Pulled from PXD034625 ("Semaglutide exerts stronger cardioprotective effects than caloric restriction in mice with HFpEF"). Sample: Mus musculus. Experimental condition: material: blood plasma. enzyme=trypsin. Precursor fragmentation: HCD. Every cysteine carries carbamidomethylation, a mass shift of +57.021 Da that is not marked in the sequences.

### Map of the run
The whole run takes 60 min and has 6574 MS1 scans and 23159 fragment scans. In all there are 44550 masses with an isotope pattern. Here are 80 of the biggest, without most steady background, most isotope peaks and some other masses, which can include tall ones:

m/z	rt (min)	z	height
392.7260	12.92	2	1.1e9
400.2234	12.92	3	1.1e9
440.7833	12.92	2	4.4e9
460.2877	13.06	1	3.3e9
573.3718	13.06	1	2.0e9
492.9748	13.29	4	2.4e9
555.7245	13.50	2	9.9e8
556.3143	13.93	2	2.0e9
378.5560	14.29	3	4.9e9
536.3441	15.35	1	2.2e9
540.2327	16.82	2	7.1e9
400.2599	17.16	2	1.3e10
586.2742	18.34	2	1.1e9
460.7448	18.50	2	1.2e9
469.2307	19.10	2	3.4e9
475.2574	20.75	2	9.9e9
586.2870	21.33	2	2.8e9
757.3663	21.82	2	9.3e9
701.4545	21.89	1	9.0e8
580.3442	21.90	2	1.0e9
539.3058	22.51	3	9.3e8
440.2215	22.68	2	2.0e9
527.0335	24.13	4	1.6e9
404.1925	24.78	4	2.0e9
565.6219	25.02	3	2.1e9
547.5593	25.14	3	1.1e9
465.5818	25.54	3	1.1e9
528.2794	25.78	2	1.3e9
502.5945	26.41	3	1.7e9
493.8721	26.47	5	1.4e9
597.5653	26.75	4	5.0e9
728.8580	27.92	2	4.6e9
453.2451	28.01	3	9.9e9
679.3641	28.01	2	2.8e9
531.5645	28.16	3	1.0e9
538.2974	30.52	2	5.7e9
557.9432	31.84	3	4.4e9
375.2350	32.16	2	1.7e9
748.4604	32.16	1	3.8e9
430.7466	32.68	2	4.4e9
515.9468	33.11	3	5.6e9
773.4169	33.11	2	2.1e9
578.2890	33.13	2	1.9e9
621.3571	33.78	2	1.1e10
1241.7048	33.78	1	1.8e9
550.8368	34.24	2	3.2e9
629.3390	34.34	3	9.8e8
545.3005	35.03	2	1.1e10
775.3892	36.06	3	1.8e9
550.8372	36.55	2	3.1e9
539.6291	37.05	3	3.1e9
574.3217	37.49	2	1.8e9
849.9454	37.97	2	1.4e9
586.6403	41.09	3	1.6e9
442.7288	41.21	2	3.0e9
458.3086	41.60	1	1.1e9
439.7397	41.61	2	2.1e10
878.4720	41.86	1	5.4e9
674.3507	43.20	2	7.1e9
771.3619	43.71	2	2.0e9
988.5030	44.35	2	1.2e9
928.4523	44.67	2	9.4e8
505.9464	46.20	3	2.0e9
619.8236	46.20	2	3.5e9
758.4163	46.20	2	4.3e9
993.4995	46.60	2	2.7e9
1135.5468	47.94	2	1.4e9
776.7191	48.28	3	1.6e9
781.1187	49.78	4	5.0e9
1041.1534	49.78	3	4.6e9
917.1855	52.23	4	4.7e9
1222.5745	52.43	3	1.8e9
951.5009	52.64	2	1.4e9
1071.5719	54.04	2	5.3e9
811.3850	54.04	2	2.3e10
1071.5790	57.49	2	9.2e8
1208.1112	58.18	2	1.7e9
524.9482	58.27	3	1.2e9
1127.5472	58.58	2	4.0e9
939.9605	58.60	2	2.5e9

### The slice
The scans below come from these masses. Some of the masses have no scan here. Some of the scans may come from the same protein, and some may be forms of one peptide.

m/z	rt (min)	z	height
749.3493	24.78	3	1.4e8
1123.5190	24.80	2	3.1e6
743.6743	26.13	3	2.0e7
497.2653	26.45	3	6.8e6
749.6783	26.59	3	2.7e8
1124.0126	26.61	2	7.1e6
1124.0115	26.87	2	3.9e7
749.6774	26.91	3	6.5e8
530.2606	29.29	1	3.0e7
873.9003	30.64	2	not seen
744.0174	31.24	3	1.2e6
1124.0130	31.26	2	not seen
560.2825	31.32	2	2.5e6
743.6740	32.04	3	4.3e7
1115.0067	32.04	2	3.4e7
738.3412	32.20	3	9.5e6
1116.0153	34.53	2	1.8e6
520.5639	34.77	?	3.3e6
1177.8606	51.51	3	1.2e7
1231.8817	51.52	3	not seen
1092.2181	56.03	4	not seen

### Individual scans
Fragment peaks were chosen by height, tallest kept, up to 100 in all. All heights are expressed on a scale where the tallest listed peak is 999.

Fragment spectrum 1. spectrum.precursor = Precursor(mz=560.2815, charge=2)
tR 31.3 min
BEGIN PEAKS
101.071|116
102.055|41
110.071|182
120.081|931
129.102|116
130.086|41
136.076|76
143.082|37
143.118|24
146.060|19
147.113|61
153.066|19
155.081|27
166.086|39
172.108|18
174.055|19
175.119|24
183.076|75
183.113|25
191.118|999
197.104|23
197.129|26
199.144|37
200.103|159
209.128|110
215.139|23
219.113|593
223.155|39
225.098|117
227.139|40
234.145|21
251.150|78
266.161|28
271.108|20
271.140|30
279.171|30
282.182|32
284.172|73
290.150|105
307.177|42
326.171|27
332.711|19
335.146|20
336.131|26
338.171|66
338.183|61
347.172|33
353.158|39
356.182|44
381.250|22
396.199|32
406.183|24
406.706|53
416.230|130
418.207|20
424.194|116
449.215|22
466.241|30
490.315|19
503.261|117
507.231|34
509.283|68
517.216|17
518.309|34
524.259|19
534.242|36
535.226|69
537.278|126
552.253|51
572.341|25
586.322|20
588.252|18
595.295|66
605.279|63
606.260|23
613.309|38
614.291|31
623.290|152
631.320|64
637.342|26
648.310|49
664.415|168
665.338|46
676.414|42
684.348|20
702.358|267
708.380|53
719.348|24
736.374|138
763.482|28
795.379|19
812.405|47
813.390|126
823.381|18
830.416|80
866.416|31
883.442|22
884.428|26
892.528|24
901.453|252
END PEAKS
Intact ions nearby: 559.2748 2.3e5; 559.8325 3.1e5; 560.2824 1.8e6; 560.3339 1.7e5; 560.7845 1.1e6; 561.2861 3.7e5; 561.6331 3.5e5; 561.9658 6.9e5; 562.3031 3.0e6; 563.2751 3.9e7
Leading candidate: AFAQAQSHIF
Estimated confidence: 99%
Other candidates: none close
Source protein: Pregnancy zone protein (Pzp, Q61838)
Explained peaks:
ion	m/z
Q immonium	101.071
H immonium	110.071
F immonium	120.081
y1	166.086
int(AQ-CO)	172.108
a2	191.118
int(SH-CO)	197.104
int(AQ)	200.103
b2	219.113
int(HI-CO)	223.155
int(SH)	225.098
int(HI)	251.150
int(AQA)	271.140
y2	279.171
b3	290.150
int(QSH-H2O)	335.146
int(SHI)	338.183
int(FAQ)	347.172
int(QSH)	353.158
y7-H2O(2+)	406.706
y3	416.230
b4	418.207
int(AQSH)	424.194
int(QSHI)	466.241
y4	503.261
y5-H2O	613.309
y5-NH3	614.291
y5	631.320
y6-H2O	684.348
y6	702.358
y7-H2O	812.405
y7-NH3	813.390
b8-H2O	823.381
y7	830.416
y8-H2O	883.442
y8-NH3	884.428
y8	901.453

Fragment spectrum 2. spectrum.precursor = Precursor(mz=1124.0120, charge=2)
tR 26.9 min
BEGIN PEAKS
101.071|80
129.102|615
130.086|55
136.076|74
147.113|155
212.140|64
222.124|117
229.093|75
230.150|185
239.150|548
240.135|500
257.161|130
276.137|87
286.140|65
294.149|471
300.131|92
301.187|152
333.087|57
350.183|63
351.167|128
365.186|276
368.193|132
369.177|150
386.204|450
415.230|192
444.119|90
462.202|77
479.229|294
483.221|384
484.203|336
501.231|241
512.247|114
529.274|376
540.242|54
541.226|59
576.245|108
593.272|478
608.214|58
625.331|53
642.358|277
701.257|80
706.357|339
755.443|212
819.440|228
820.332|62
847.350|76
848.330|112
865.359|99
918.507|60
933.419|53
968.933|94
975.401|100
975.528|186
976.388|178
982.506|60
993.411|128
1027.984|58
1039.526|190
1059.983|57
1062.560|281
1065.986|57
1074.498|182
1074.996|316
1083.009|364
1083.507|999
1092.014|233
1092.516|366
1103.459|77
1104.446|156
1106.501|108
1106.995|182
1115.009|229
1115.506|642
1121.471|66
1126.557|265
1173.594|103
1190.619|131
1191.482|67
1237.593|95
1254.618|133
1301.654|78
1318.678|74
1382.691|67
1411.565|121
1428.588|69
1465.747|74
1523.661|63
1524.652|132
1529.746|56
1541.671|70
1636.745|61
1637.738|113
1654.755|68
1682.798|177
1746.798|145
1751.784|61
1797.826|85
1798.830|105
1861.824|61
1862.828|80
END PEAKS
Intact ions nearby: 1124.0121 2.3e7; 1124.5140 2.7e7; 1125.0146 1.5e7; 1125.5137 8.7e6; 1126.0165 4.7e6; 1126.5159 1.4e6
Leading candidate: QKEN(+0.98)GCFQQSGYLLNNAM(+15.99)K
Estimated confidence: 99%
Other candidates: none close
Source protein: Pregnancy zone protein (Pzp, Q61838)
Explained peaks:
ion	m/z
a1	101.071
y1-H2O	129.102
y1-NH3	130.086
Y immonium	136.076
y1	147.113
int(NN)	229.093
y2-CH4SO	230.150
b2-H2O	239.150
b2-NH3	240.135
b2	257.161
y2-H2O	276.137
y2	294.149
int(NNA)	300.131
y3-CH4SO	301.187
int(N(+0.98)GC)	333.087
y3	365.186
b3-H2O	368.193
b3-NH3	369.177
b3	386.204
y4-CH4SO	415.230
y4-NH3	462.202
y4	479.229
b4-H2O	483.221
b4-NH3	484.203
b4	501.231
y5-CH4SO	529.274
b5-H2O	540.242
b5-NH3	541.226
y5-NH3	576.245
y5	593.272
y6-CH4SO	642.358
b6-NH3	701.257
y6	706.357
y7-CH4SO	755.443
y7	819.440
b7-H2O	847.350
b7-NH3	848.330
b7	865.359
y8-CH4SO	918.507
b16-NH3(2+)	933.419
b17-NH3(2+)	968.933
b8-H2O	975.401
y9-CH4SO	975.528
b8-NH3	976.388
y8	982.506
b8	993.411
y18-CH4SO(2+)	1027.984
y9	1039.526
y18(2+)	1059.983
y10-CH4SO	1062.560
parent-CH4SO(2+)	1092.014
parent-CH4SO(2+) M+1	1092.516
b9-H2O	1103.459
b9-NH3	1104.446
parent-H2O(2+)	1115.009
parent-NH3(2+)	1115.506
b9	1121.471
y10	1126.557
y11-CH4SO	1190.619
b10-NH3	1191.482
y11-NH3	1237.593
y11	1254.618
y12-CH4SO	1318.678
b12-NH3	1411.565
b12	1428.588
y13-CH4SO	1465.747
b13-H2O	1523.661
b13-NH3	1524.652
y13	1529.746
b13	1541.671
b14-H2O	1636.745
b14-NH3	1637.738
b14	1654.755
y15-CH4SO	1682.798
y15	1746.798
b15-NH3	1751.784
y16-CH4SO	1797.826
y16-CH4SO M+1	1798.830
y16	1861.824
y16 M+1	1862.828

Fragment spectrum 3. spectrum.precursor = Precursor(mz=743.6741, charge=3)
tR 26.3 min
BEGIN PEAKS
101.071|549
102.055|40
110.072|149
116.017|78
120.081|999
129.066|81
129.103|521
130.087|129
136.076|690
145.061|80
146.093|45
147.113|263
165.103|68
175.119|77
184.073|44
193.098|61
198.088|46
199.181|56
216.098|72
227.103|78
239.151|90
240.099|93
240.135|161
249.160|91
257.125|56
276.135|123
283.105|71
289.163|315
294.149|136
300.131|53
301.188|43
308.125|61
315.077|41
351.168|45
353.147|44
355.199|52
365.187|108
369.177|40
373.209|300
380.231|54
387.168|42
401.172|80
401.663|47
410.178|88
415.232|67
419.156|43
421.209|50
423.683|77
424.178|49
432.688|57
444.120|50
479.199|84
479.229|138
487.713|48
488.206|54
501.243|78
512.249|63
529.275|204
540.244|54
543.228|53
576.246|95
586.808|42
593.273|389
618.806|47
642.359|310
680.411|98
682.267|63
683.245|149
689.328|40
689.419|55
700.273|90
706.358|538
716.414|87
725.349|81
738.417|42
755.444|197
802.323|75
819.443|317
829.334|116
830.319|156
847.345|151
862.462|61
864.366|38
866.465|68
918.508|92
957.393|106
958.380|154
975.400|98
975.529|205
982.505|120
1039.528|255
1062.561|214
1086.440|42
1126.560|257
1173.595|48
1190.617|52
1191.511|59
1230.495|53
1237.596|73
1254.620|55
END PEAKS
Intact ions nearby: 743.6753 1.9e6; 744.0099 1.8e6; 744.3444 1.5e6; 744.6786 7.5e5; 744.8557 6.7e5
Compared with scan 2, the neutral mass is about 18.01 Da lighter. The peaks in common include scan 2's y4, y5, y6, y7, y8, y9, y10 and y11. Shifted by that mass: that scan's b7 to 847.345, b8 to 975.400.
Leading candidate: (-17.03)-QKENGCFQQSGYLLNNAM(+15.99)K
Estimated confidence: 99%
Other candidates: none close
Source protein: Pregnancy zone protein (Pzp, Q61838)
Explained peaks:
ion	m/z
Q immonium	101.071
E immonium	102.055
F immonium	120.081
y1-H2O	129.103
y1-NH3	130.087
Y immonium	136.076
int(SG)	145.061
y1	147.113
int(QS-H2O)	198.088
int(QS)	216.098
b2	240.135
int(QQ)	257.125
int(FQ)	276.135
y2	294.149
int(NNA)	300.131
y3-CH4SO	301.188
int(SGY)	308.125
b3-H2O	351.168
y3	365.187
b3	369.177
y4-CH4SO	415.232
int(SGYL)	421.209
b7(2+)	424.178
b8-H2O(2+)	479.199
y4	479.229
b8(2+)	488.206
a5	512.249
y5-CH4SO	529.275
b5	540.244
b9-H2O(2+)	543.228
y5-NH3	576.246
y5	593.273
y11-H2O(2+)	618.806
y6-CH4SO	642.359
b6-H2O	682.267
b6-NH3	683.245
y6-NH3	689.328
b6	700.273
y6	706.358
y7-CH4SO	755.444
y7	819.443
b7-H2O	829.334
b7-NH3	830.319
b7	847.345
y8-CH4SO	918.508
b8-H2O	957.393
b8-NH3	958.380
b8	975.400
y9-CH4SO	975.529
y8	982.505
y9	1039.528
y10-CH4SO	1062.561
b9-NH3	1086.440
y10	1126.560
y11-CH4SO	1190.617
b11-NH3	1230.495
y11-NH3	1237.596
y11	1254.620

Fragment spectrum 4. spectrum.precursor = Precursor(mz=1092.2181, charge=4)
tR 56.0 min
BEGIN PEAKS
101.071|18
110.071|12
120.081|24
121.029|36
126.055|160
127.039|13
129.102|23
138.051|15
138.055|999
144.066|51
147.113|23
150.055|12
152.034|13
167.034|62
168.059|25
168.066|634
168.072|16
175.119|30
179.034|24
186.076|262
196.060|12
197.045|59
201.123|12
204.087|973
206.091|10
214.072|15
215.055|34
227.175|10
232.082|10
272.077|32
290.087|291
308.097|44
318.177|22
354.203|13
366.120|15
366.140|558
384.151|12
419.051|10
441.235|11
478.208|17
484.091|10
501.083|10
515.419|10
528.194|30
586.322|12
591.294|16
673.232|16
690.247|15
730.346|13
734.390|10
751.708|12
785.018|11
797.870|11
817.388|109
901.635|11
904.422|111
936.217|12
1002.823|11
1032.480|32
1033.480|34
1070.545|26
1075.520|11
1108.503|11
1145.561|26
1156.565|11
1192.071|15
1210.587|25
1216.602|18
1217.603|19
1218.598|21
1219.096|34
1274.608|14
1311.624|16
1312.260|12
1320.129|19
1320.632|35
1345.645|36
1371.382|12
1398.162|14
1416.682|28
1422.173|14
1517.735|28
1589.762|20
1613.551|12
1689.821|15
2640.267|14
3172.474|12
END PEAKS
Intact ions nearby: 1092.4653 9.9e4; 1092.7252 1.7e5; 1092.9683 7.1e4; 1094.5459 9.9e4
Leading candidate: SLGEVN(+1929.67)FTATAEALQSPELCGNK
Estimated confidence: 90%
Other candidates: none close
Source protein: Pregnancy zone protein (Pzp, Q61838)
Explained peaks:
ion	m/z
Q immonium	101.071
F immonium	120.081
y1-H2O	129.102
HexNAc fragment	138.055
HexNAc fragment	144.066
y1	147.113
HexNAc-2H2O	168.066
HexNAc-H2O	186.076
b2	201.123
HexNAc	204.087
NeuGc-H2O	290.087
NeuGc	308.097
y3	318.177
HexHexNAc	366.140
y4	478.208
Hex2HexNAc	528.194
y5	591.294
b7-NH3	730.346
y7	817.388
y8	904.422
y9	1032.480
y9 M+1	1033.480
y10	1145.561
y11	1216.602
y11 M+1	1217.603
Y0(2+)	1218.598
Y0(2+) M+1	1219.096
Y1(2+)	1320.129
Y1(2+) M+1	1320.632
y12	1345.645
y13	1416.682
y14	1517.735
y16	1689.821

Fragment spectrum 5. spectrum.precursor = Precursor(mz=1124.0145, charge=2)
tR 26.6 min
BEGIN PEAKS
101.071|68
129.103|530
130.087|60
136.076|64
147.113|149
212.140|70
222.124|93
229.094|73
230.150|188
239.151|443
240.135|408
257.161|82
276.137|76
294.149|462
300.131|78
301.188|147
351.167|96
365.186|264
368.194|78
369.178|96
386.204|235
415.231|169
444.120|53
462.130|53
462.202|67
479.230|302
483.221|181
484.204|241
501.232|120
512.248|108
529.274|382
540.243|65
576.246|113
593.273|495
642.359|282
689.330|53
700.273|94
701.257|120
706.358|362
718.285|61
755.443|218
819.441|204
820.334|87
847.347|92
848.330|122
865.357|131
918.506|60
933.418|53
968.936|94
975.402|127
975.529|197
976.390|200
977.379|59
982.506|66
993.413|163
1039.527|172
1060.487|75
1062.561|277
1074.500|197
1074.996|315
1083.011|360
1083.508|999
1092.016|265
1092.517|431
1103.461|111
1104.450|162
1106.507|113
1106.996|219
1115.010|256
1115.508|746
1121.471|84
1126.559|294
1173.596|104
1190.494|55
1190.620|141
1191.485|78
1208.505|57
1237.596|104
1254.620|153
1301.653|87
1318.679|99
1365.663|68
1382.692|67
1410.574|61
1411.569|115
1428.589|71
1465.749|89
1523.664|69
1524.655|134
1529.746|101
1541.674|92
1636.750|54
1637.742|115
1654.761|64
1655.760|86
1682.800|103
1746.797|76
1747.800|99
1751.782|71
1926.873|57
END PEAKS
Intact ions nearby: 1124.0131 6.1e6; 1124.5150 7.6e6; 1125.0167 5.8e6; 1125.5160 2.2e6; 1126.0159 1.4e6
The same precursor as scan 2 and at about the same time. The peaks in common include scan 2's y6, y7, y8, y9, y10, y11, y13 and y15.
Leading candidate: QKEN(+0.98)GCFQQSGYLLNNAM(+15.99)K
Estimated confidence: 99%
Other candidates: none close
Source protein: Pregnancy zone protein (Pzp, Q61838)
Explained peaks:
ion	m/z
a1	101.071
y1-H2O	129.103
y1-NH3	130.087
Y immonium	136.076
y1	147.113
int(NN)	229.094
y2-CH4SO	230.150
b2-H2O	239.151
b2-NH3	240.135
b2	257.161
y2-H2O	276.137
y2	294.149
int(NNA)	300.131
y3-CH4SO	301.188
y3	365.186
b3-H2O	368.194
b3-NH3	369.178
b3	386.204
y4-CH4SO	415.231
int(EN(+0.98)GC)	462.130
y4-NH3	462.202
y4	479.230
b4-H2O	483.221
b4-NH3	484.204
b4	501.232
y5-CH4SO	529.274
b5-H2O	540.243
y5-NH3	576.246
y5	593.273
y6-CH4SO	642.359
y6-NH3	689.330
b6-H2O	700.273
b6-NH3	701.257
y6	706.358
b6	718.285
y7-CH4SO	755.443
y7	819.441
b7-H2O	847.347
b7-NH3	848.330
b7	865.357
y8-CH4SO	918.506
b16-NH3(2+)	933.418
b17-NH3(2+)	968.936
b8-H2O	975.402
y9-CH4SO	975.529
b8-NH3	976.390
y8	982.506
b8	993.413
y9	1039.527
y10-CH4SO	1062.561
parent-CH4SO(2+)	1092.016
parent-CH4SO(2+) M+1	1092.517
b9-H2O	1103.461
b9-NH3	1104.450
parent-H2O(2+)	1115.010
parent-NH3(2+)	1115.508
b9	1121.471
y10	1126.559
b10-H2O	1190.494
y11-CH4SO	1190.620
b10-NH3	1191.485
b10	1208.505
y11-NH3	1237.596
y11	1254.620
y12-CH4SO	1318.679
b12-H2O	1410.574
b12-NH3	1411.569
b12	1428.589
y13-CH4SO	1465.749
b13-H2O	1523.664
b13-NH3	1524.655
y13	1529.746
b13	1541.674
b14-H2O	1636.750
b14-NH3	1637.742
b14	1654.761
b14 M+1	1655.760
y15-CH4SO	1682.800
y15	1746.797
y15 M+1	1747.800
b15-NH3	1751.782
y17-CH4SO	1926.873

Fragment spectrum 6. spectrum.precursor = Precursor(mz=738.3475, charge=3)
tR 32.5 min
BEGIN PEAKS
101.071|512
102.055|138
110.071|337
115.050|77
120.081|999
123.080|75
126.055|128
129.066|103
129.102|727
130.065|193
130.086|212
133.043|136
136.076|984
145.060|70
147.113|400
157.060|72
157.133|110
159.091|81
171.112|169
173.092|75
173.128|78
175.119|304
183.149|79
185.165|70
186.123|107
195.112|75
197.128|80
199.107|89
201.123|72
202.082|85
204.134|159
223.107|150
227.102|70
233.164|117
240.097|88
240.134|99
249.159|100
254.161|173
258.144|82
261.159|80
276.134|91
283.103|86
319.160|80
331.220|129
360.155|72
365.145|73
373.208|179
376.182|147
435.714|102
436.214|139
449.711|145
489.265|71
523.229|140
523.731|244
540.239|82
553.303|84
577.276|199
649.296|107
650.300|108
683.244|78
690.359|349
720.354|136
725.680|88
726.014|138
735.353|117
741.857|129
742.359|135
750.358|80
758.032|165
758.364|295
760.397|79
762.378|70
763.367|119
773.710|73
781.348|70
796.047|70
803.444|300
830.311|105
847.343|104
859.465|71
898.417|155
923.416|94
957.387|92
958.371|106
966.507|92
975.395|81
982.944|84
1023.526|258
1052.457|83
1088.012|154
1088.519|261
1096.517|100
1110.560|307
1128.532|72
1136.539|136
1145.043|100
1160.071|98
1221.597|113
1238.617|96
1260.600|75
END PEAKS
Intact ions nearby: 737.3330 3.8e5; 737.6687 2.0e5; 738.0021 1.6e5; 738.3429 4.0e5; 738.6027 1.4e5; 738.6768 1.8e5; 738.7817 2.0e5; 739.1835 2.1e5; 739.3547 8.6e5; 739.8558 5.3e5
Leading candidate: Q(-17.03)KENGCFQQSGYLLNNAMK
Estimated confidence: 20%
Other candidates: QKEN(-17.03)GCFQQSGYLLNNAMK 15%
These differ only in where the modification sits.
Source protein: Pregnancy zone protein (Pzp, Q61838), if the peptide is right
Explained peaks, assuming the first:
ion	m/z
Q immonium	101.071
E immonium	102.055
F immonium	120.081
y1-H2O	129.102
y1-NH3	130.086
C(cam) immonium	133.043
Y immonium	136.076
y1	147.113
b2-NH3	223.107
b2	240.134
b5	540.239
y5	577.276
b6-NH3	683.244
y6	690.359
y7	803.444
b7-NH3	830.311
b7	847.343
b8-H2O	957.387
b8-NH3	958.371
y8	966.507
b8	975.395
y9	1023.526
y10	1110.560
y11-NH3	1221.597
y11	1238.617

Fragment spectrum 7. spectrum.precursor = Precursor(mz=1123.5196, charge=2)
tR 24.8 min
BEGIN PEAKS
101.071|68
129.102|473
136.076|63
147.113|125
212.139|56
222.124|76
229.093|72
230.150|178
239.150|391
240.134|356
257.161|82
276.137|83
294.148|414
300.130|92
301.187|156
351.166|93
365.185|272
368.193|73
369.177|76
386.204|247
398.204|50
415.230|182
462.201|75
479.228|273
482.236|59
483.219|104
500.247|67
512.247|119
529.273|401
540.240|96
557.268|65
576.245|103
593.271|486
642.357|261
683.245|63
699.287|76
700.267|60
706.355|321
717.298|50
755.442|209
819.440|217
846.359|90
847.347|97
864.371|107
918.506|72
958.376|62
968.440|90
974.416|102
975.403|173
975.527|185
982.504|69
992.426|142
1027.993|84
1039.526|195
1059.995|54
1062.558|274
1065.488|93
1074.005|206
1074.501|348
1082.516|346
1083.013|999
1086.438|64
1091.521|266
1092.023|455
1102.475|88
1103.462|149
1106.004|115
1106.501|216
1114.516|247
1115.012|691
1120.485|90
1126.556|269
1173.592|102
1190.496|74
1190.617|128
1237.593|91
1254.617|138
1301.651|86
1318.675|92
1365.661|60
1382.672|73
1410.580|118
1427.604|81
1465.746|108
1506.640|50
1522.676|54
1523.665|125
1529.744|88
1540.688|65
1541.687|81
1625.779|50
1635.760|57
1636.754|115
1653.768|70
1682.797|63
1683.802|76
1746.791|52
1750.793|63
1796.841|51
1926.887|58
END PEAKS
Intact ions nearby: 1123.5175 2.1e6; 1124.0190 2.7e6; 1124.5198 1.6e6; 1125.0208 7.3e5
Compared with scan 2, the neutral mass is about 0.98 Da lighter. Recurring here: scan 2's y6, y7, y8, y9, y10, y11, y13 and y15. Moved by the same mass: that scan's b4 to 500.247, b7 to 864.371, b8 to 992.426, b9 to 1120.485, b12 to 1427.604.
Leading candidate: QKENGCFQQSGYLLNNAM(+15.99)K
Estimated confidence: 99%
Other candidates: none close
Source protein: Pregnancy zone protein (Pzp, Q61838)
Explained peaks:
ion	m/z
a1	101.071
y1-H2O	129.102
Y immonium	136.076
y1	147.113
int(NN)	229.093
y2-CH4SO	230.150
b2-H2O	239.150
b2-NH3	240.134
b2	257.161
y2-H2O	276.137
y2	294.148
int(NNA)	300.130
y3-CH4SO	301.187
y3	365.185
b3-H2O	368.193
b3-NH3	369.177
b3	386.204
y4-CH4SO	415.230
y4-NH3	462.201
y4	479.228
b4-H2O	482.236
b4-NH3	483.219
b4	500.247
a5	529.273
b5-NH3	540.240
b5	557.268
y5-NH3	576.245
y5	593.271
y6-CH4SO	642.357
b6-H2O	699.287
b6-NH3	700.267
y6	706.355
b6	717.298
y7-CH4SO	755.442
y7	819.440
b7-H2O	846.359
b7-NH3	847.347
b7	864.371
y8-CH4SO	918.506
b17-NH3(2+)	968.440
b8-H2O	974.416
b8-NH3	975.403
y9-CH4SO	975.527
y8	982.504
b8	992.426
y9	1039.526
y10-CH4SO	1062.558
parent-CH4SO(2+)	1091.521
parent-CH4SO(2+) M+1	1092.023
b9-H2O	1102.475
b9-NH3	1103.462
parent-H2O(2+)	1114.516
parent-NH3(2+)	1115.012
b9	1120.485
y10	1126.556
b10-NH3	1190.496
y11-CH4SO	1190.617
y11-NH3	1237.593
y11	1254.617
y12-CH4SO	1318.675
y12	1382.672
b12-NH3	1410.580
b12	1427.604
y13-CH4SO	1465.746
b13-H2O	1522.676
b13-NH3	1523.665
y13	1529.744
b13	1540.688
b13 M+1	1541.687
a14	1625.779
b14-H2O	1635.760
b14-NH3	1636.754
b14	1653.768
y15-CH4SO	1682.797
y15-CH4SO M+1	1683.802
y15	1746.791
b15-NH3	1750.793
y16-CH4SO	1796.841

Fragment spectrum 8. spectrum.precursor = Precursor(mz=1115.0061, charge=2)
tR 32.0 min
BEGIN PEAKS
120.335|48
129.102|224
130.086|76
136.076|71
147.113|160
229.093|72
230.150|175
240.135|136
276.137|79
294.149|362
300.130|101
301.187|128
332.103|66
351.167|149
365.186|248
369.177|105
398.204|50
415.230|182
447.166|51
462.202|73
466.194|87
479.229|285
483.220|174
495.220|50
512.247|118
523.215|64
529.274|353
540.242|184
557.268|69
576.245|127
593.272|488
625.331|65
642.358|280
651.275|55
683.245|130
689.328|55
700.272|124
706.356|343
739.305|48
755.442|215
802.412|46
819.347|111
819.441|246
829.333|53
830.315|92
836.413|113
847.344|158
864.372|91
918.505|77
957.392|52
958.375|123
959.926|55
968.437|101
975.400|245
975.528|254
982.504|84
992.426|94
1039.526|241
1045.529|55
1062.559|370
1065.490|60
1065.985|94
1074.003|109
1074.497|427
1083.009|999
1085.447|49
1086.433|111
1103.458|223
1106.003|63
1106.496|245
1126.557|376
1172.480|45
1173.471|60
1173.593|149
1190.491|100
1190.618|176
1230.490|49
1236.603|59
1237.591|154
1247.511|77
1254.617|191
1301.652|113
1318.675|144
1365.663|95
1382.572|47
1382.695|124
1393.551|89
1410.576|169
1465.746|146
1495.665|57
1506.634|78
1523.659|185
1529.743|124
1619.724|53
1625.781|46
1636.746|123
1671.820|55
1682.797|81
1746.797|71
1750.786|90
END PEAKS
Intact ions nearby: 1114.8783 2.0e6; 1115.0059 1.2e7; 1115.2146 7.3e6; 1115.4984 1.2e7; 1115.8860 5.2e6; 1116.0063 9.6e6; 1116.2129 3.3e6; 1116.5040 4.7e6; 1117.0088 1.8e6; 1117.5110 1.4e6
Same neutral mass as scan 3, in a different charge state, but 6 min later. Recurring here: that scan's y4, y5, y6, y7, y8, y9, y10 and y11.
Leading candidate: (-17.03)-QKENGCFQQSGYLLNNAM(+15.99)K
Estimated confidence: 99%
Other candidates: none close
Source protein: Pregnancy zone protein (Pzp, Q61838)
Explained peaks:
ion	m/z
y1-H2O	129.102
y1-NH3	130.086
Y immonium	136.076
y1	147.113
int(NN)	229.093
y2-CH4SO	230.150
b2	240.135
y2-H2O	276.137
y2	294.149
int(NNA)	300.130
y3-CH4SO	301.187
int(NGC)	332.103
b3-H2O	351.167
y3	365.186
b3	369.177
y4-CH4SO	415.230
int(NNAM(+15.99))	447.166
y4-NH3	462.202
b4-NH3	466.194
y4	479.229
b4	483.220
a5	512.247
b5-NH3	523.215
y5-CH4SO	529.274
b5	540.242
y5-NH3	576.245
y5	593.272
y6-CH4SO	642.358
b6-NH3	683.245
y6-NH3	689.328
b6	700.272
y6	706.356
y7-CH4SO	755.442
y7-NH3	802.412
a7	819.347
y7	819.441
b7-H2O	829.333
b7-NH3	830.315
b7	847.344
y8-CH4SO	918.505
b8-H2O	957.392
b8-NH3	958.375
b17-NH3(2+)	959.926
b17(2+)	968.437
b8	975.400
y9-CH4SO	975.528
y8	982.504
y9	1039.526
y10-CH4SO	1062.559
parent-CH4SO(2+)	1083.009
b9-H2O	1085.447
b9-NH3	1086.433
b9	1103.458
parent-H2O(2+)	1106.003
parent-NH3(2+)	1106.496
y10	1126.557
b10-H2O	1172.480
b10-NH3	1173.471
b10	1190.491
y11-CH4SO	1190.618
b11-NH3	1230.490
y11-H2O	1236.603
y11-NH3	1237.591
b11	1247.511
y11	1254.617
y12-CH4SO	1318.675
a12	1382.572
b12-NH3	1393.551
b12	1410.576
y13-CH4SO	1465.746
a13	1495.665
b13-NH3	1506.634
b13	1523.659
y13	1529.743
b14-NH3	1619.724
y14-CH4SO	1625.781
b14	1636.746
y15-CH4SO	1682.797
y15	1746.797
b15	1750.786

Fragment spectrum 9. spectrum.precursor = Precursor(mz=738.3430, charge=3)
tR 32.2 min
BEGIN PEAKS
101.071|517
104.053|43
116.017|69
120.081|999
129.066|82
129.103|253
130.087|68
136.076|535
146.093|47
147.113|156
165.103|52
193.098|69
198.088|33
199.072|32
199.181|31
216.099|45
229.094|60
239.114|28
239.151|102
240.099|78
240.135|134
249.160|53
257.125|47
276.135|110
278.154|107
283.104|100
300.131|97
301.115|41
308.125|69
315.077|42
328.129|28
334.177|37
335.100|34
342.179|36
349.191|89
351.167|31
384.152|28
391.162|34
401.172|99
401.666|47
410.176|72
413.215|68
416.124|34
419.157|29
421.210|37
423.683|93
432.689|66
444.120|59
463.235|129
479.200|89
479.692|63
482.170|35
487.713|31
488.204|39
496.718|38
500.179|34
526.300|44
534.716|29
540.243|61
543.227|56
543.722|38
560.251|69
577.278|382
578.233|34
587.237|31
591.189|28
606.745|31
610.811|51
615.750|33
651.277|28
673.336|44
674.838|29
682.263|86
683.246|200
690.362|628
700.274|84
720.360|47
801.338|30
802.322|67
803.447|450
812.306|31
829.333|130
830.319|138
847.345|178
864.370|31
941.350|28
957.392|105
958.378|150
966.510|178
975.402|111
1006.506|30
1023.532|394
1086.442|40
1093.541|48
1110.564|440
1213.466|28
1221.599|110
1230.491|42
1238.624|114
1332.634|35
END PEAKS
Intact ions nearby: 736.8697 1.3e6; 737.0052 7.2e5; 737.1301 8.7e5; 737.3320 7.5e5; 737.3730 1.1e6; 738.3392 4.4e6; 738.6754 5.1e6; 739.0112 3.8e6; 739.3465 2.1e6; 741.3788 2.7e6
Against scan 8, the neutral mass is about 15.99 Da lighter. The peaks in common include scan 8's b2, b5, b6, b7, b8 and y1. Moved by the same mass: that scan's y2 to 278.154, y3 to 349.191, y4 to 463.235, y5 to 577.278, y6 to 690.362.
Leading candidate: (-17.03)-QKENGCFQQSGYLLNNAMK
Estimated confidence: 99%
Other candidates: none close
Source protein: Pregnancy zone protein (Pzp, Q61838)
Explained peaks:
ion	m/z
Q immonium	101.071
M immonium	104.053
F immonium	120.081
y1-H2O	129.103
y1-NH3	130.087
Y immonium	136.076
y1	147.113
int(QS-H2O)	198.088
int(QS)	216.099
int(NN)	229.094
b2	240.135
int(QQ)	257.125
int(FQ)	276.135
y2	278.154
int(ENG-H2O)	283.104
int(NNA)	300.131
int(ENG)	301.115
int(SGY)	308.125
int(GYL)	334.177
int(LNN)	342.179
y3	349.191
b3-H2O	351.167
int(LNNA)	413.215
int(SGYL)	421.210
y4	463.235
b8-H2O(2+)	479.200
b8-NH3(2+)	479.692
b8(2+)	488.204
b5	540.243
b9-H2O(2+)	543.227
b9-NH3(2+)	543.722
y5-NH3	560.251
y5	577.278
b10-NH3(2+)	587.237
y11-H2O(2+)	610.811
b11-NH3(2+)	615.750
y6-NH3	673.336
y12-H2O(2+)	674.838
b6-H2O	682.263
b6-NH3	683.246
y6	690.362
b6	700.274
y7	803.447
b7-H2O	829.333
b7-NH3	830.319
b7	847.345
b8-H2O	957.392
b8-NH3	958.378
y8	966.510
b8	975.402
y9-NH3	1006.506
y9	1023.532
b9-NH3	1086.442
y10-NH3	1093.541
y10	1110.564
y11-NH3	1221.599
b11-NH3	1230.491
y11	1238.624

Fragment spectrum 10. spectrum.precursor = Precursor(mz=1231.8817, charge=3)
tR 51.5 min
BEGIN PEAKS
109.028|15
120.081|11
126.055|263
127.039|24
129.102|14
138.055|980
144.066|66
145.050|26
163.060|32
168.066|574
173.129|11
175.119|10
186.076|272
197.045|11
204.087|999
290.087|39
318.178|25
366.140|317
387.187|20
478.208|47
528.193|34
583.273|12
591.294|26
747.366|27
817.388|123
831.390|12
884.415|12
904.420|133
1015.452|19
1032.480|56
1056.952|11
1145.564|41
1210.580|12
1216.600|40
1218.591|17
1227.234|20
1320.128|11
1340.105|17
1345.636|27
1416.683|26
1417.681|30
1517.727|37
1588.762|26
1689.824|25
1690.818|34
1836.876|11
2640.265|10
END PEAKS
Leading candidate: SLGEVN(+1257.45)FTATAEALQSPELCGNK
Estimated confidence: 90%
Other candidates: none close
Source protein: Pregnancy zone protein (Pzp, Q61838)
Explained peaks:
ion	m/z
F immonium	120.081
y1-H2O	129.102
HexNAc fragment	138.055
HexNAc fragment	144.066
HexNAc-2H2O	168.066
a2	173.129
HexNAc-H2O	186.076
HexNAc	204.087
y3	318.178
HexHexNAc	366.140
b4	387.187
y4	478.208
Hex2HexNAc	528.193
b6-NH3	583.273
y5	591.294
b7	747.366
y7	817.388
b8-NH3	831.390
y8	904.420
y9-NH3	1015.452
y9	1032.480
y10	1145.564
y11	1216.600
Y0(2+)	1218.591
Y1(2+)	1320.128
y12	1345.636
y13	1416.683
y13 M+1	1417.681
y14	1517.727
y15	1588.762
y16	1689.824
y16 M+1	1690.818
y17	1836.876

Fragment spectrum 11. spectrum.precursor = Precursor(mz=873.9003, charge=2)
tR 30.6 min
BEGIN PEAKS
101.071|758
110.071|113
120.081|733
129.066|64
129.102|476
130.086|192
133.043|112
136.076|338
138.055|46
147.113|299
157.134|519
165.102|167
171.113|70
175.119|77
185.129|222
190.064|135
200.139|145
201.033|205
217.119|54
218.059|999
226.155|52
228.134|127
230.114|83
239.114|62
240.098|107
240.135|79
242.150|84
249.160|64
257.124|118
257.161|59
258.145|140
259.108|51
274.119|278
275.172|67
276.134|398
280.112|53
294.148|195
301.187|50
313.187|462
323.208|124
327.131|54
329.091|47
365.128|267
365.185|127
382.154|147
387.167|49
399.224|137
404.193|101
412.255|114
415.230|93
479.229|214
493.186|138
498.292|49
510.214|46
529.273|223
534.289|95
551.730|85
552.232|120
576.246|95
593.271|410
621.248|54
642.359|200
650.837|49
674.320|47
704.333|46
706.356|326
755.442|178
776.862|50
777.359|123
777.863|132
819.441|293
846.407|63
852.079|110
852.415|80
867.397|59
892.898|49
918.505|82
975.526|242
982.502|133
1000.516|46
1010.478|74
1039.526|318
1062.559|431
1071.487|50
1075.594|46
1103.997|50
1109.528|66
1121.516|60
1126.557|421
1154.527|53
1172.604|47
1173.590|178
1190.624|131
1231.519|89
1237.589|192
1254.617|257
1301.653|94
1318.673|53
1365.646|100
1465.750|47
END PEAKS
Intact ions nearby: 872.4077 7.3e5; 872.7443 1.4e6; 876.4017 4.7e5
Compared with scan 7, the neutral mass is about 499.24 Da lighter. Recurring here: that scan's y4, y5, y6, y7, y8, y9, y10 and y11. Moved by the same mass: that scan's b6 to 218.059 (b2 here), b7 to 365.128 (b3 here), b8 to 493.186 (b4 here), b9 to 621.248 (b5 here), b14 to 1154.527 (b10 here).
Leading candidate: GCFQQSGYLLNNAM(+15.99)K
Estimated confidence: 99%
Other candidates: none close
Source protein: Pregnancy zone protein (Pzp, Q61838)
Explained peaks:
ion	m/z
Q immonium	101.071
F immonium	120.081
y1-H2O	129.102
y1-NH3	130.086
C(cam) immonium	133.043
Y immonium	136.076
y1	147.113
a2	190.064
b2	218.059
y2	294.148
y3-CH4SO	301.187
b3	365.128
y3	365.185
int(FQQ)	404.193
y4-CH4SO	415.230
y4	479.229
b4	493.186
y5-CH4SO	529.273
y5-NH3	576.246
y5	593.271
b5	621.248
y6-CH4SO	642.359
y6	706.356
y7-CH4SO	755.442
y7	819.441
y8-CH4SO	918.505
y9-CH4SO	975.526
y8	982.502
y9	1039.526
y10-CH4SO	1062.559
y10-NH3	1109.528
y10	1126.557
b10	1154.527
y11-CH4SO	1190.624
y11-NH3	1237.589
y11	1254.617
y12-CH4SO	1318.673
y12-NH3	1365.646
y13-CH4SO	1465.750

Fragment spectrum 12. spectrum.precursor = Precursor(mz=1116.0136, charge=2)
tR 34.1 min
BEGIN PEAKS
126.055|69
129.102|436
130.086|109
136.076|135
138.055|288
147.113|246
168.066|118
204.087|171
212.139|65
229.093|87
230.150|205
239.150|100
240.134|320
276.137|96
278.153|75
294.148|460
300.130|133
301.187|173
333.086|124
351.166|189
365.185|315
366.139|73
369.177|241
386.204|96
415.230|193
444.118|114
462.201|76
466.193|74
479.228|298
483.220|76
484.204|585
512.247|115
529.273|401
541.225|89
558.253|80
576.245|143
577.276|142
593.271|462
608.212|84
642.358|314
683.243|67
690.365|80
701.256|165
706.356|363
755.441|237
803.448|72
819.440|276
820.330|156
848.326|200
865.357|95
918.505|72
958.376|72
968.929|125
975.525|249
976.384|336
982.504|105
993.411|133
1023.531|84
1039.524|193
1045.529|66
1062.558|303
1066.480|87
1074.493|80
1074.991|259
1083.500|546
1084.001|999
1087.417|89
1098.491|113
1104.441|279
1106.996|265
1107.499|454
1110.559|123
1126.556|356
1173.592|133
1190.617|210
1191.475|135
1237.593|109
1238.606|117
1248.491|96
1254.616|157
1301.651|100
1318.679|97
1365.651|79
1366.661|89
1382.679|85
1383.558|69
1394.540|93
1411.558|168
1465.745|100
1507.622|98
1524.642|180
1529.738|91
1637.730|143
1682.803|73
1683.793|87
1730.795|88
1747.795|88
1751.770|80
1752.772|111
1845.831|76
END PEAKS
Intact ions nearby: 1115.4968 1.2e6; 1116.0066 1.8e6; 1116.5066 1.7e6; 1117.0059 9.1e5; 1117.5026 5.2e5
Compared with scan 2, the neutral mass is about 16.00 Da lighter. Shared peaks include that scan's b3, b7, b8 and y1. Moved by the same mass: that scan's y2 to 278.153, y5 to 577.276, y6 to 690.365, y7 to 803.448, y9 to 1023.531.
Leading candidate: QKEN(+0.98)GCFQQSGYLLNNAMK
Estimated confidence: 99%
Other candidates: none close
Source protein: Pregnancy zone protein (Pzp, Q61838)
Explained peaks:
ion	m/z
y1-H2O	129.102
y1-NH3	130.086
Y immonium	136.076
y1	147.113
b2-H2O	239.150
b2-NH3	240.134
y2	278.153
int(NNA)	300.130
int(N(+0.98)GC)	333.086
b3-NH3	369.177
b3	386.204
b4-H2O	483.220
b4-NH3	484.204
b5-NH3	541.225
b5	558.253
y5	577.276
y6	690.365
b6-NH3	701.256
y7	803.448
b7-NH3	848.326
b7	865.357
b17-NH3(2+)	968.929
b8-NH3	976.384
b8	993.411
y9	1023.531
b9-NH3	1104.441
parent-H2O(2+)	1106.996
parent-NH3(2+)	1107.499
y10	1110.559
b10-NH3	1191.475
y11	1238.606
b11-NH3	1248.491
y12	1366.661
b12-NH3	1411.558
b13-NH3	1524.642
b14-NH3	1637.730
y15	1730.795
b15-NH3	1751.770
b15-NH3 M+1	1752.772
y16	1845.831

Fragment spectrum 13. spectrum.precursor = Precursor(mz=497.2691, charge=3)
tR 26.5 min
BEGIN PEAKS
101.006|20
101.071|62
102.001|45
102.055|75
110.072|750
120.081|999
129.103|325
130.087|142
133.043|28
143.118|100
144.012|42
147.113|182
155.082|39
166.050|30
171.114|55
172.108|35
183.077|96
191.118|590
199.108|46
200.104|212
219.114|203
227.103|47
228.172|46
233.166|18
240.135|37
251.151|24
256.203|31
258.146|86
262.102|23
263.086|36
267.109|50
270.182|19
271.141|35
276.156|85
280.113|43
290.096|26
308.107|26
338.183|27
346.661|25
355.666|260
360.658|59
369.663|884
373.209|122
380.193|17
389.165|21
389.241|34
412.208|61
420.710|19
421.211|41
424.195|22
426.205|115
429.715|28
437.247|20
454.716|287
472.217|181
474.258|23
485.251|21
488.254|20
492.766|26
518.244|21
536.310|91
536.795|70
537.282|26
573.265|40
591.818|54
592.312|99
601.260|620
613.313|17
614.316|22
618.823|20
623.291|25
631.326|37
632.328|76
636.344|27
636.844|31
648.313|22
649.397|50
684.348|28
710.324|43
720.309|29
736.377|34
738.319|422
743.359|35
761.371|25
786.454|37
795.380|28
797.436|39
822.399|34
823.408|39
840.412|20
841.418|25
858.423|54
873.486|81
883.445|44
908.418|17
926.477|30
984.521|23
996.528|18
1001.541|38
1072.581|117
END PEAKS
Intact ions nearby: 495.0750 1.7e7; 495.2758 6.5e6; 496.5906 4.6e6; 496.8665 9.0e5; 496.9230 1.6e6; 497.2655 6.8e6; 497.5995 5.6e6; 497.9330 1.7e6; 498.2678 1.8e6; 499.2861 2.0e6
Compared with scan 1, the neutral mass is about 370.24 Da heavier. The peaks in common include scan 1's b2. Shifted by that mass: that scan's y1 to 536.310 (y4 here), y2 to 649.397 (y5 here), y3 to 786.454 (y6 here), y4 to 873.486 (y7 here), y5 to 1001.541 (y8 here).
Leading candidate: AFAQAQSHIFIEK
Estimated confidence: 90%
Other candidates: none close
Source protein: Pregnancy zone protein (Pzp, Q61838)
Explained peaks:
ion	m/z
Q immonium	101.071
E immonium	102.055
H immonium	110.072
F immonium	120.081
y1-H2O	129.103
y1-NH3	130.087
y1	147.113
int(AQ-CO)	172.108
a2	191.118
int(AQ)	200.104
b2	219.114
int(HI)	251.151
y2-H2O	258.146
int(AQA)	271.141
y2	276.156
int(SHI)	338.183
y3	389.241
int(AQSH)	424.195
y7(2+)	437.247
b5-NH3	472.217
int(SHIF)	485.251
y8-NH3(2+)	492.766
y4	536.310
y9(2+)	536.795
y10-H2O(2+)	591.818
y10-NH3(2+)	592.312
y11(2+)	636.344
y11(2+) M+1	636.844
y5	649.397
y6	786.454
y7	873.486
y8-NH3	984.521
y8	1001.541
y9	1072.581

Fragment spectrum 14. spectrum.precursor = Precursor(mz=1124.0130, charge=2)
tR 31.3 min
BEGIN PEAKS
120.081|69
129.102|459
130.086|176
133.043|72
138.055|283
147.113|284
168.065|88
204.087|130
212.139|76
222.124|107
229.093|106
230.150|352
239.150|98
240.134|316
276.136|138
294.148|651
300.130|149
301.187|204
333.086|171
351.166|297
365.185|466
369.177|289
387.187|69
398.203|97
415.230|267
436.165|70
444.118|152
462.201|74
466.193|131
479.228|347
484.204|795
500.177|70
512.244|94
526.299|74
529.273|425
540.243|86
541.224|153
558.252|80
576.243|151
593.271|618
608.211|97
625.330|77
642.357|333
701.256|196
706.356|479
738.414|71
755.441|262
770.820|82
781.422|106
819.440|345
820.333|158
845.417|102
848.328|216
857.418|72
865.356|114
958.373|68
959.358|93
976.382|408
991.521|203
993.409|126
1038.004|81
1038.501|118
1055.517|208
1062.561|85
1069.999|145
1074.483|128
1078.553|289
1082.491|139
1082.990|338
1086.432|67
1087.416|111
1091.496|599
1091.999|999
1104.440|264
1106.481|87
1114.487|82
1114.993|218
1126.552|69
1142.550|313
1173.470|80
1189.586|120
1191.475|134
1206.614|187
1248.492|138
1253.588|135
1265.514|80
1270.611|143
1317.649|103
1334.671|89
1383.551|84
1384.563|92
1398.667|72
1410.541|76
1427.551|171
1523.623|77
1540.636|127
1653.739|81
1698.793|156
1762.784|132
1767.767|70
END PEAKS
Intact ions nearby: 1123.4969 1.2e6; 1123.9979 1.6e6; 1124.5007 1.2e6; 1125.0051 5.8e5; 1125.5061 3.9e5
Same precursor as scan 2, but 4 min later. Recurring here: scan 2's y1, y2, y3, y4, y5, y6, y7 and y10.
Leading candidate: QKEN(+0.98)GCFQQSGYLLNNAM(+15.99)K
Estimated confidence: 98%
Other candidates: none close
Source protein: Pregnancy zone protein (Pzp, Q61838)
Explained peaks:
ion	m/z
F immonium	120.081
y1-H2O	129.102
y1-NH3	130.086
C(cam) immonium	133.043
y1	147.113
y2-CH4SO	230.150
b2-H2O	239.150
b2-NH3	240.134
y2-H2O	276.136
y2	294.148
int(NNA)	300.130
y3-CH4SO	301.187
int(N(+0.98)GC)	333.086
y3	365.185
b3-NH3	369.177
y4-CH4SO	415.230
int(CFQ)	436.165
y4-NH3	462.201
y4	479.228
b4-NH3	484.204
y5-CH4SO	529.273
b5-H2O	540.243
b5-NH3	541.224
b5	558.252
y5-NH3	576.243
y5	593.271
y6-CH4SO	642.357
b6-NH3	701.256
y6	706.356
y7-CH4SO	755.441
y7	819.440
b7-NH3	848.328
b7	865.356
b8-NH3	976.382
b8	993.409
y10-CH4SO	1062.561
b9-NH3	1104.440
y10	1126.552
b10-NH3	1191.475
b11-NH3	1248.492
b11	1265.514

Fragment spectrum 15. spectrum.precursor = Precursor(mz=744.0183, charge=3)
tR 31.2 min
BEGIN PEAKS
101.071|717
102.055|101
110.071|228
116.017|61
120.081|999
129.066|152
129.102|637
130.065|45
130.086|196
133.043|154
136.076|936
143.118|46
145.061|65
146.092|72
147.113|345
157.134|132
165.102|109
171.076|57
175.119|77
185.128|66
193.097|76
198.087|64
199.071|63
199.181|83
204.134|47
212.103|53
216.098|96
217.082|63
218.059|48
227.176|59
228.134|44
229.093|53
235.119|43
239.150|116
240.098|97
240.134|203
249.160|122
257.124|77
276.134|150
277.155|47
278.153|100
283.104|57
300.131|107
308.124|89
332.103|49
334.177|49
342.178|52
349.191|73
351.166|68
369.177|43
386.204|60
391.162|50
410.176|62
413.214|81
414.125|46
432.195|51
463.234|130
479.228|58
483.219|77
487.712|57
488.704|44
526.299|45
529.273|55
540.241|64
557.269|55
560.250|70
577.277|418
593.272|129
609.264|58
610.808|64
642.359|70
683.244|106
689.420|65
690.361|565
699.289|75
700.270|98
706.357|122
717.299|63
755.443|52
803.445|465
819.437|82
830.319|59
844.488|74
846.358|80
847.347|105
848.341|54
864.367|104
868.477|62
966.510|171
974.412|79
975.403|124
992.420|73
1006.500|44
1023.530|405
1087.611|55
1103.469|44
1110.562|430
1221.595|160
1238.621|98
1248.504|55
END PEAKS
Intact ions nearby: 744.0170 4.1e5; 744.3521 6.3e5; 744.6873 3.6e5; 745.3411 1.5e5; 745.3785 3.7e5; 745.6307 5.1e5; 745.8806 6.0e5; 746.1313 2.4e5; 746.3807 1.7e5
Compared with scan 12, the neutral mass is about 0.98 Da lighter. The peaks in common include scan 12's y1, y2, y5, y6, y7, y9, y10 and y11. Shifted by that mass: that scan's b5 to 557.269, b7 to 864.367, b8 to 992.420.
Leading candidate: QKENGCFQQSGYLLNNAMK
Estimated confidence: 99%
Other candidates: none close
Source protein: Pregnancy zone protein (Pzp, Q61838)
Explained peaks:
ion	m/z
a1	101.071
E immonium	102.055
b2-H2O(2+)	120.081
y1-H2O	129.102
y1-NH3	130.086
C(cam) immonium	133.043
Y immonium	136.076
int(SG)	145.061
y1	147.113
int(QS-H2O)	198.087
int(LL-CO)	199.181
int(QS)	216.098
int(GC)	218.059
int(LL)	227.176
int(LN)	228.134
int(NN)	229.093
b2-H2O	239.150
b2-NH3	240.134
int(YL-CO)	249.160
int(QQ)	257.124
int(FQ)	276.134
int(YL)	277.155
y2	278.153
int(NNA)	300.131
int(SGY)	308.124
int(NGC)	332.103
int(GYL)	334.177
int(LNN)	342.178
y3	349.191
b3-NH3	369.177
b3	386.204
int(LNNA)	413.214
y4	463.234
b4-NH3	483.219
b8-H2O(2+)	487.712
a5	529.273
b5-NH3	540.241
b5	557.269
y5-NH3	560.250
y5	577.277
y11-H2O(2+)	610.808
y6	690.361
b6-H2O	699.289
b6-NH3	700.270
b6	717.299
y7	803.445
b7-H2O	846.358
b7-NH3	847.347
b7	864.367
y8	966.510
b8-H2O	974.412
b8-NH3	975.403
b8	992.420
y9-NH3	1006.500
y9	1023.530
b9-NH3	1103.469
y10	1110.562
y11-NH3	1221.595
y11	1238.621

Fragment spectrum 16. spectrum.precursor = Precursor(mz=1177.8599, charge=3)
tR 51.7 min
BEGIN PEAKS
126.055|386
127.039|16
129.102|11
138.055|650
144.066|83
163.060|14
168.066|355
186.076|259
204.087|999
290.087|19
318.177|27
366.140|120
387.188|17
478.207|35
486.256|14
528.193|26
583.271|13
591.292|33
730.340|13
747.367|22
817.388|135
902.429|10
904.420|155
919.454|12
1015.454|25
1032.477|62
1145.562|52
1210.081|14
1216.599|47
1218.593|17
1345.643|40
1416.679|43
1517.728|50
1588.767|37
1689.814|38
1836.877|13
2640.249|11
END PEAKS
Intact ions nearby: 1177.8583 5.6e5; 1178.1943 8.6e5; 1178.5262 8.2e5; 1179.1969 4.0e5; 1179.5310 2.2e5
Leading candidate: no reliable match

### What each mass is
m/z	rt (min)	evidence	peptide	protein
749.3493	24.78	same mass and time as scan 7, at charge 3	QKENGCFQQSGYLLNNAM(+15.99)K	Pzp
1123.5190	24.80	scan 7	QKENGCFQQSGYLLNNAM(+15.99)K	Pzp
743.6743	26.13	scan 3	(-17.03)-QKENGCFQQSGYLLNNAM(+15.99)K	Pzp
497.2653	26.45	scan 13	AFAQAQSHIFIEK	Pzp
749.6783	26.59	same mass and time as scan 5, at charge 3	QKEN(+0.98)GCFQQSGYLLNNAM(+15.99)K	Pzp
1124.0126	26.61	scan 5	QKEN(+0.98)GCFQQSGYLLNNAM(+15.99)K	Pzp
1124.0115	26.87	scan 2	QKEN(+0.98)GCFQQSGYLLNNAM(+15.99)K	Pzp
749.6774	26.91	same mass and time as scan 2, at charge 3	QKEN(+0.98)GCFQQSGYLLNNAM(+15.99)K	Pzp
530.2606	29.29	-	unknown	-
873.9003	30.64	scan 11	GCFQQSGYLLNNAM(+15.99)K	Pzp
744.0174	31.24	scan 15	QKENGCFQQSGYLLNNAMK	Pzp
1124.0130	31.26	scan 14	QKEN(+0.98)GCFQQSGYLLNNAM(+15.99)K	Pzp
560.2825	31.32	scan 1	AFAQAQSHIF	Pzp
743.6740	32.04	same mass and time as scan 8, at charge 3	(-17.03)-QKENGCFQQSGYLLNNAM(+15.99)K	Pzp
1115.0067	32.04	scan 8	(-17.03)-QKENGCFQQSGYLLNNAM(+15.99)K	Pzp
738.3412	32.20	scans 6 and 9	(-17.03)-QKENGCFQQSGYLLNNAMK	Pzp
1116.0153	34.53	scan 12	QKEN(+0.98)GCFQQSGYLLNNAMK	Pzp
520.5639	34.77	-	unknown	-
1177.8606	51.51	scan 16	unknown	-
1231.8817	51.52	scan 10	SLGEVN(+1257.45)FTATAEALQSPELCGNK	Pzp
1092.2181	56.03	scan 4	SLGEVN(+1929.67)FTATAEALQSPELCGNK	Pzp

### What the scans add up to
- Scans 1, 2, 3, 4, 5, 7, 8, 9, 10, 11, 12, 13, 14 and 15: 5 peptides of Pregnancy zone protein (Pzp, Q61838). These scans cover residues 876-898, 1061-1073 and 1087-1105 of its 1495 residues. Scan 6 may belong here too.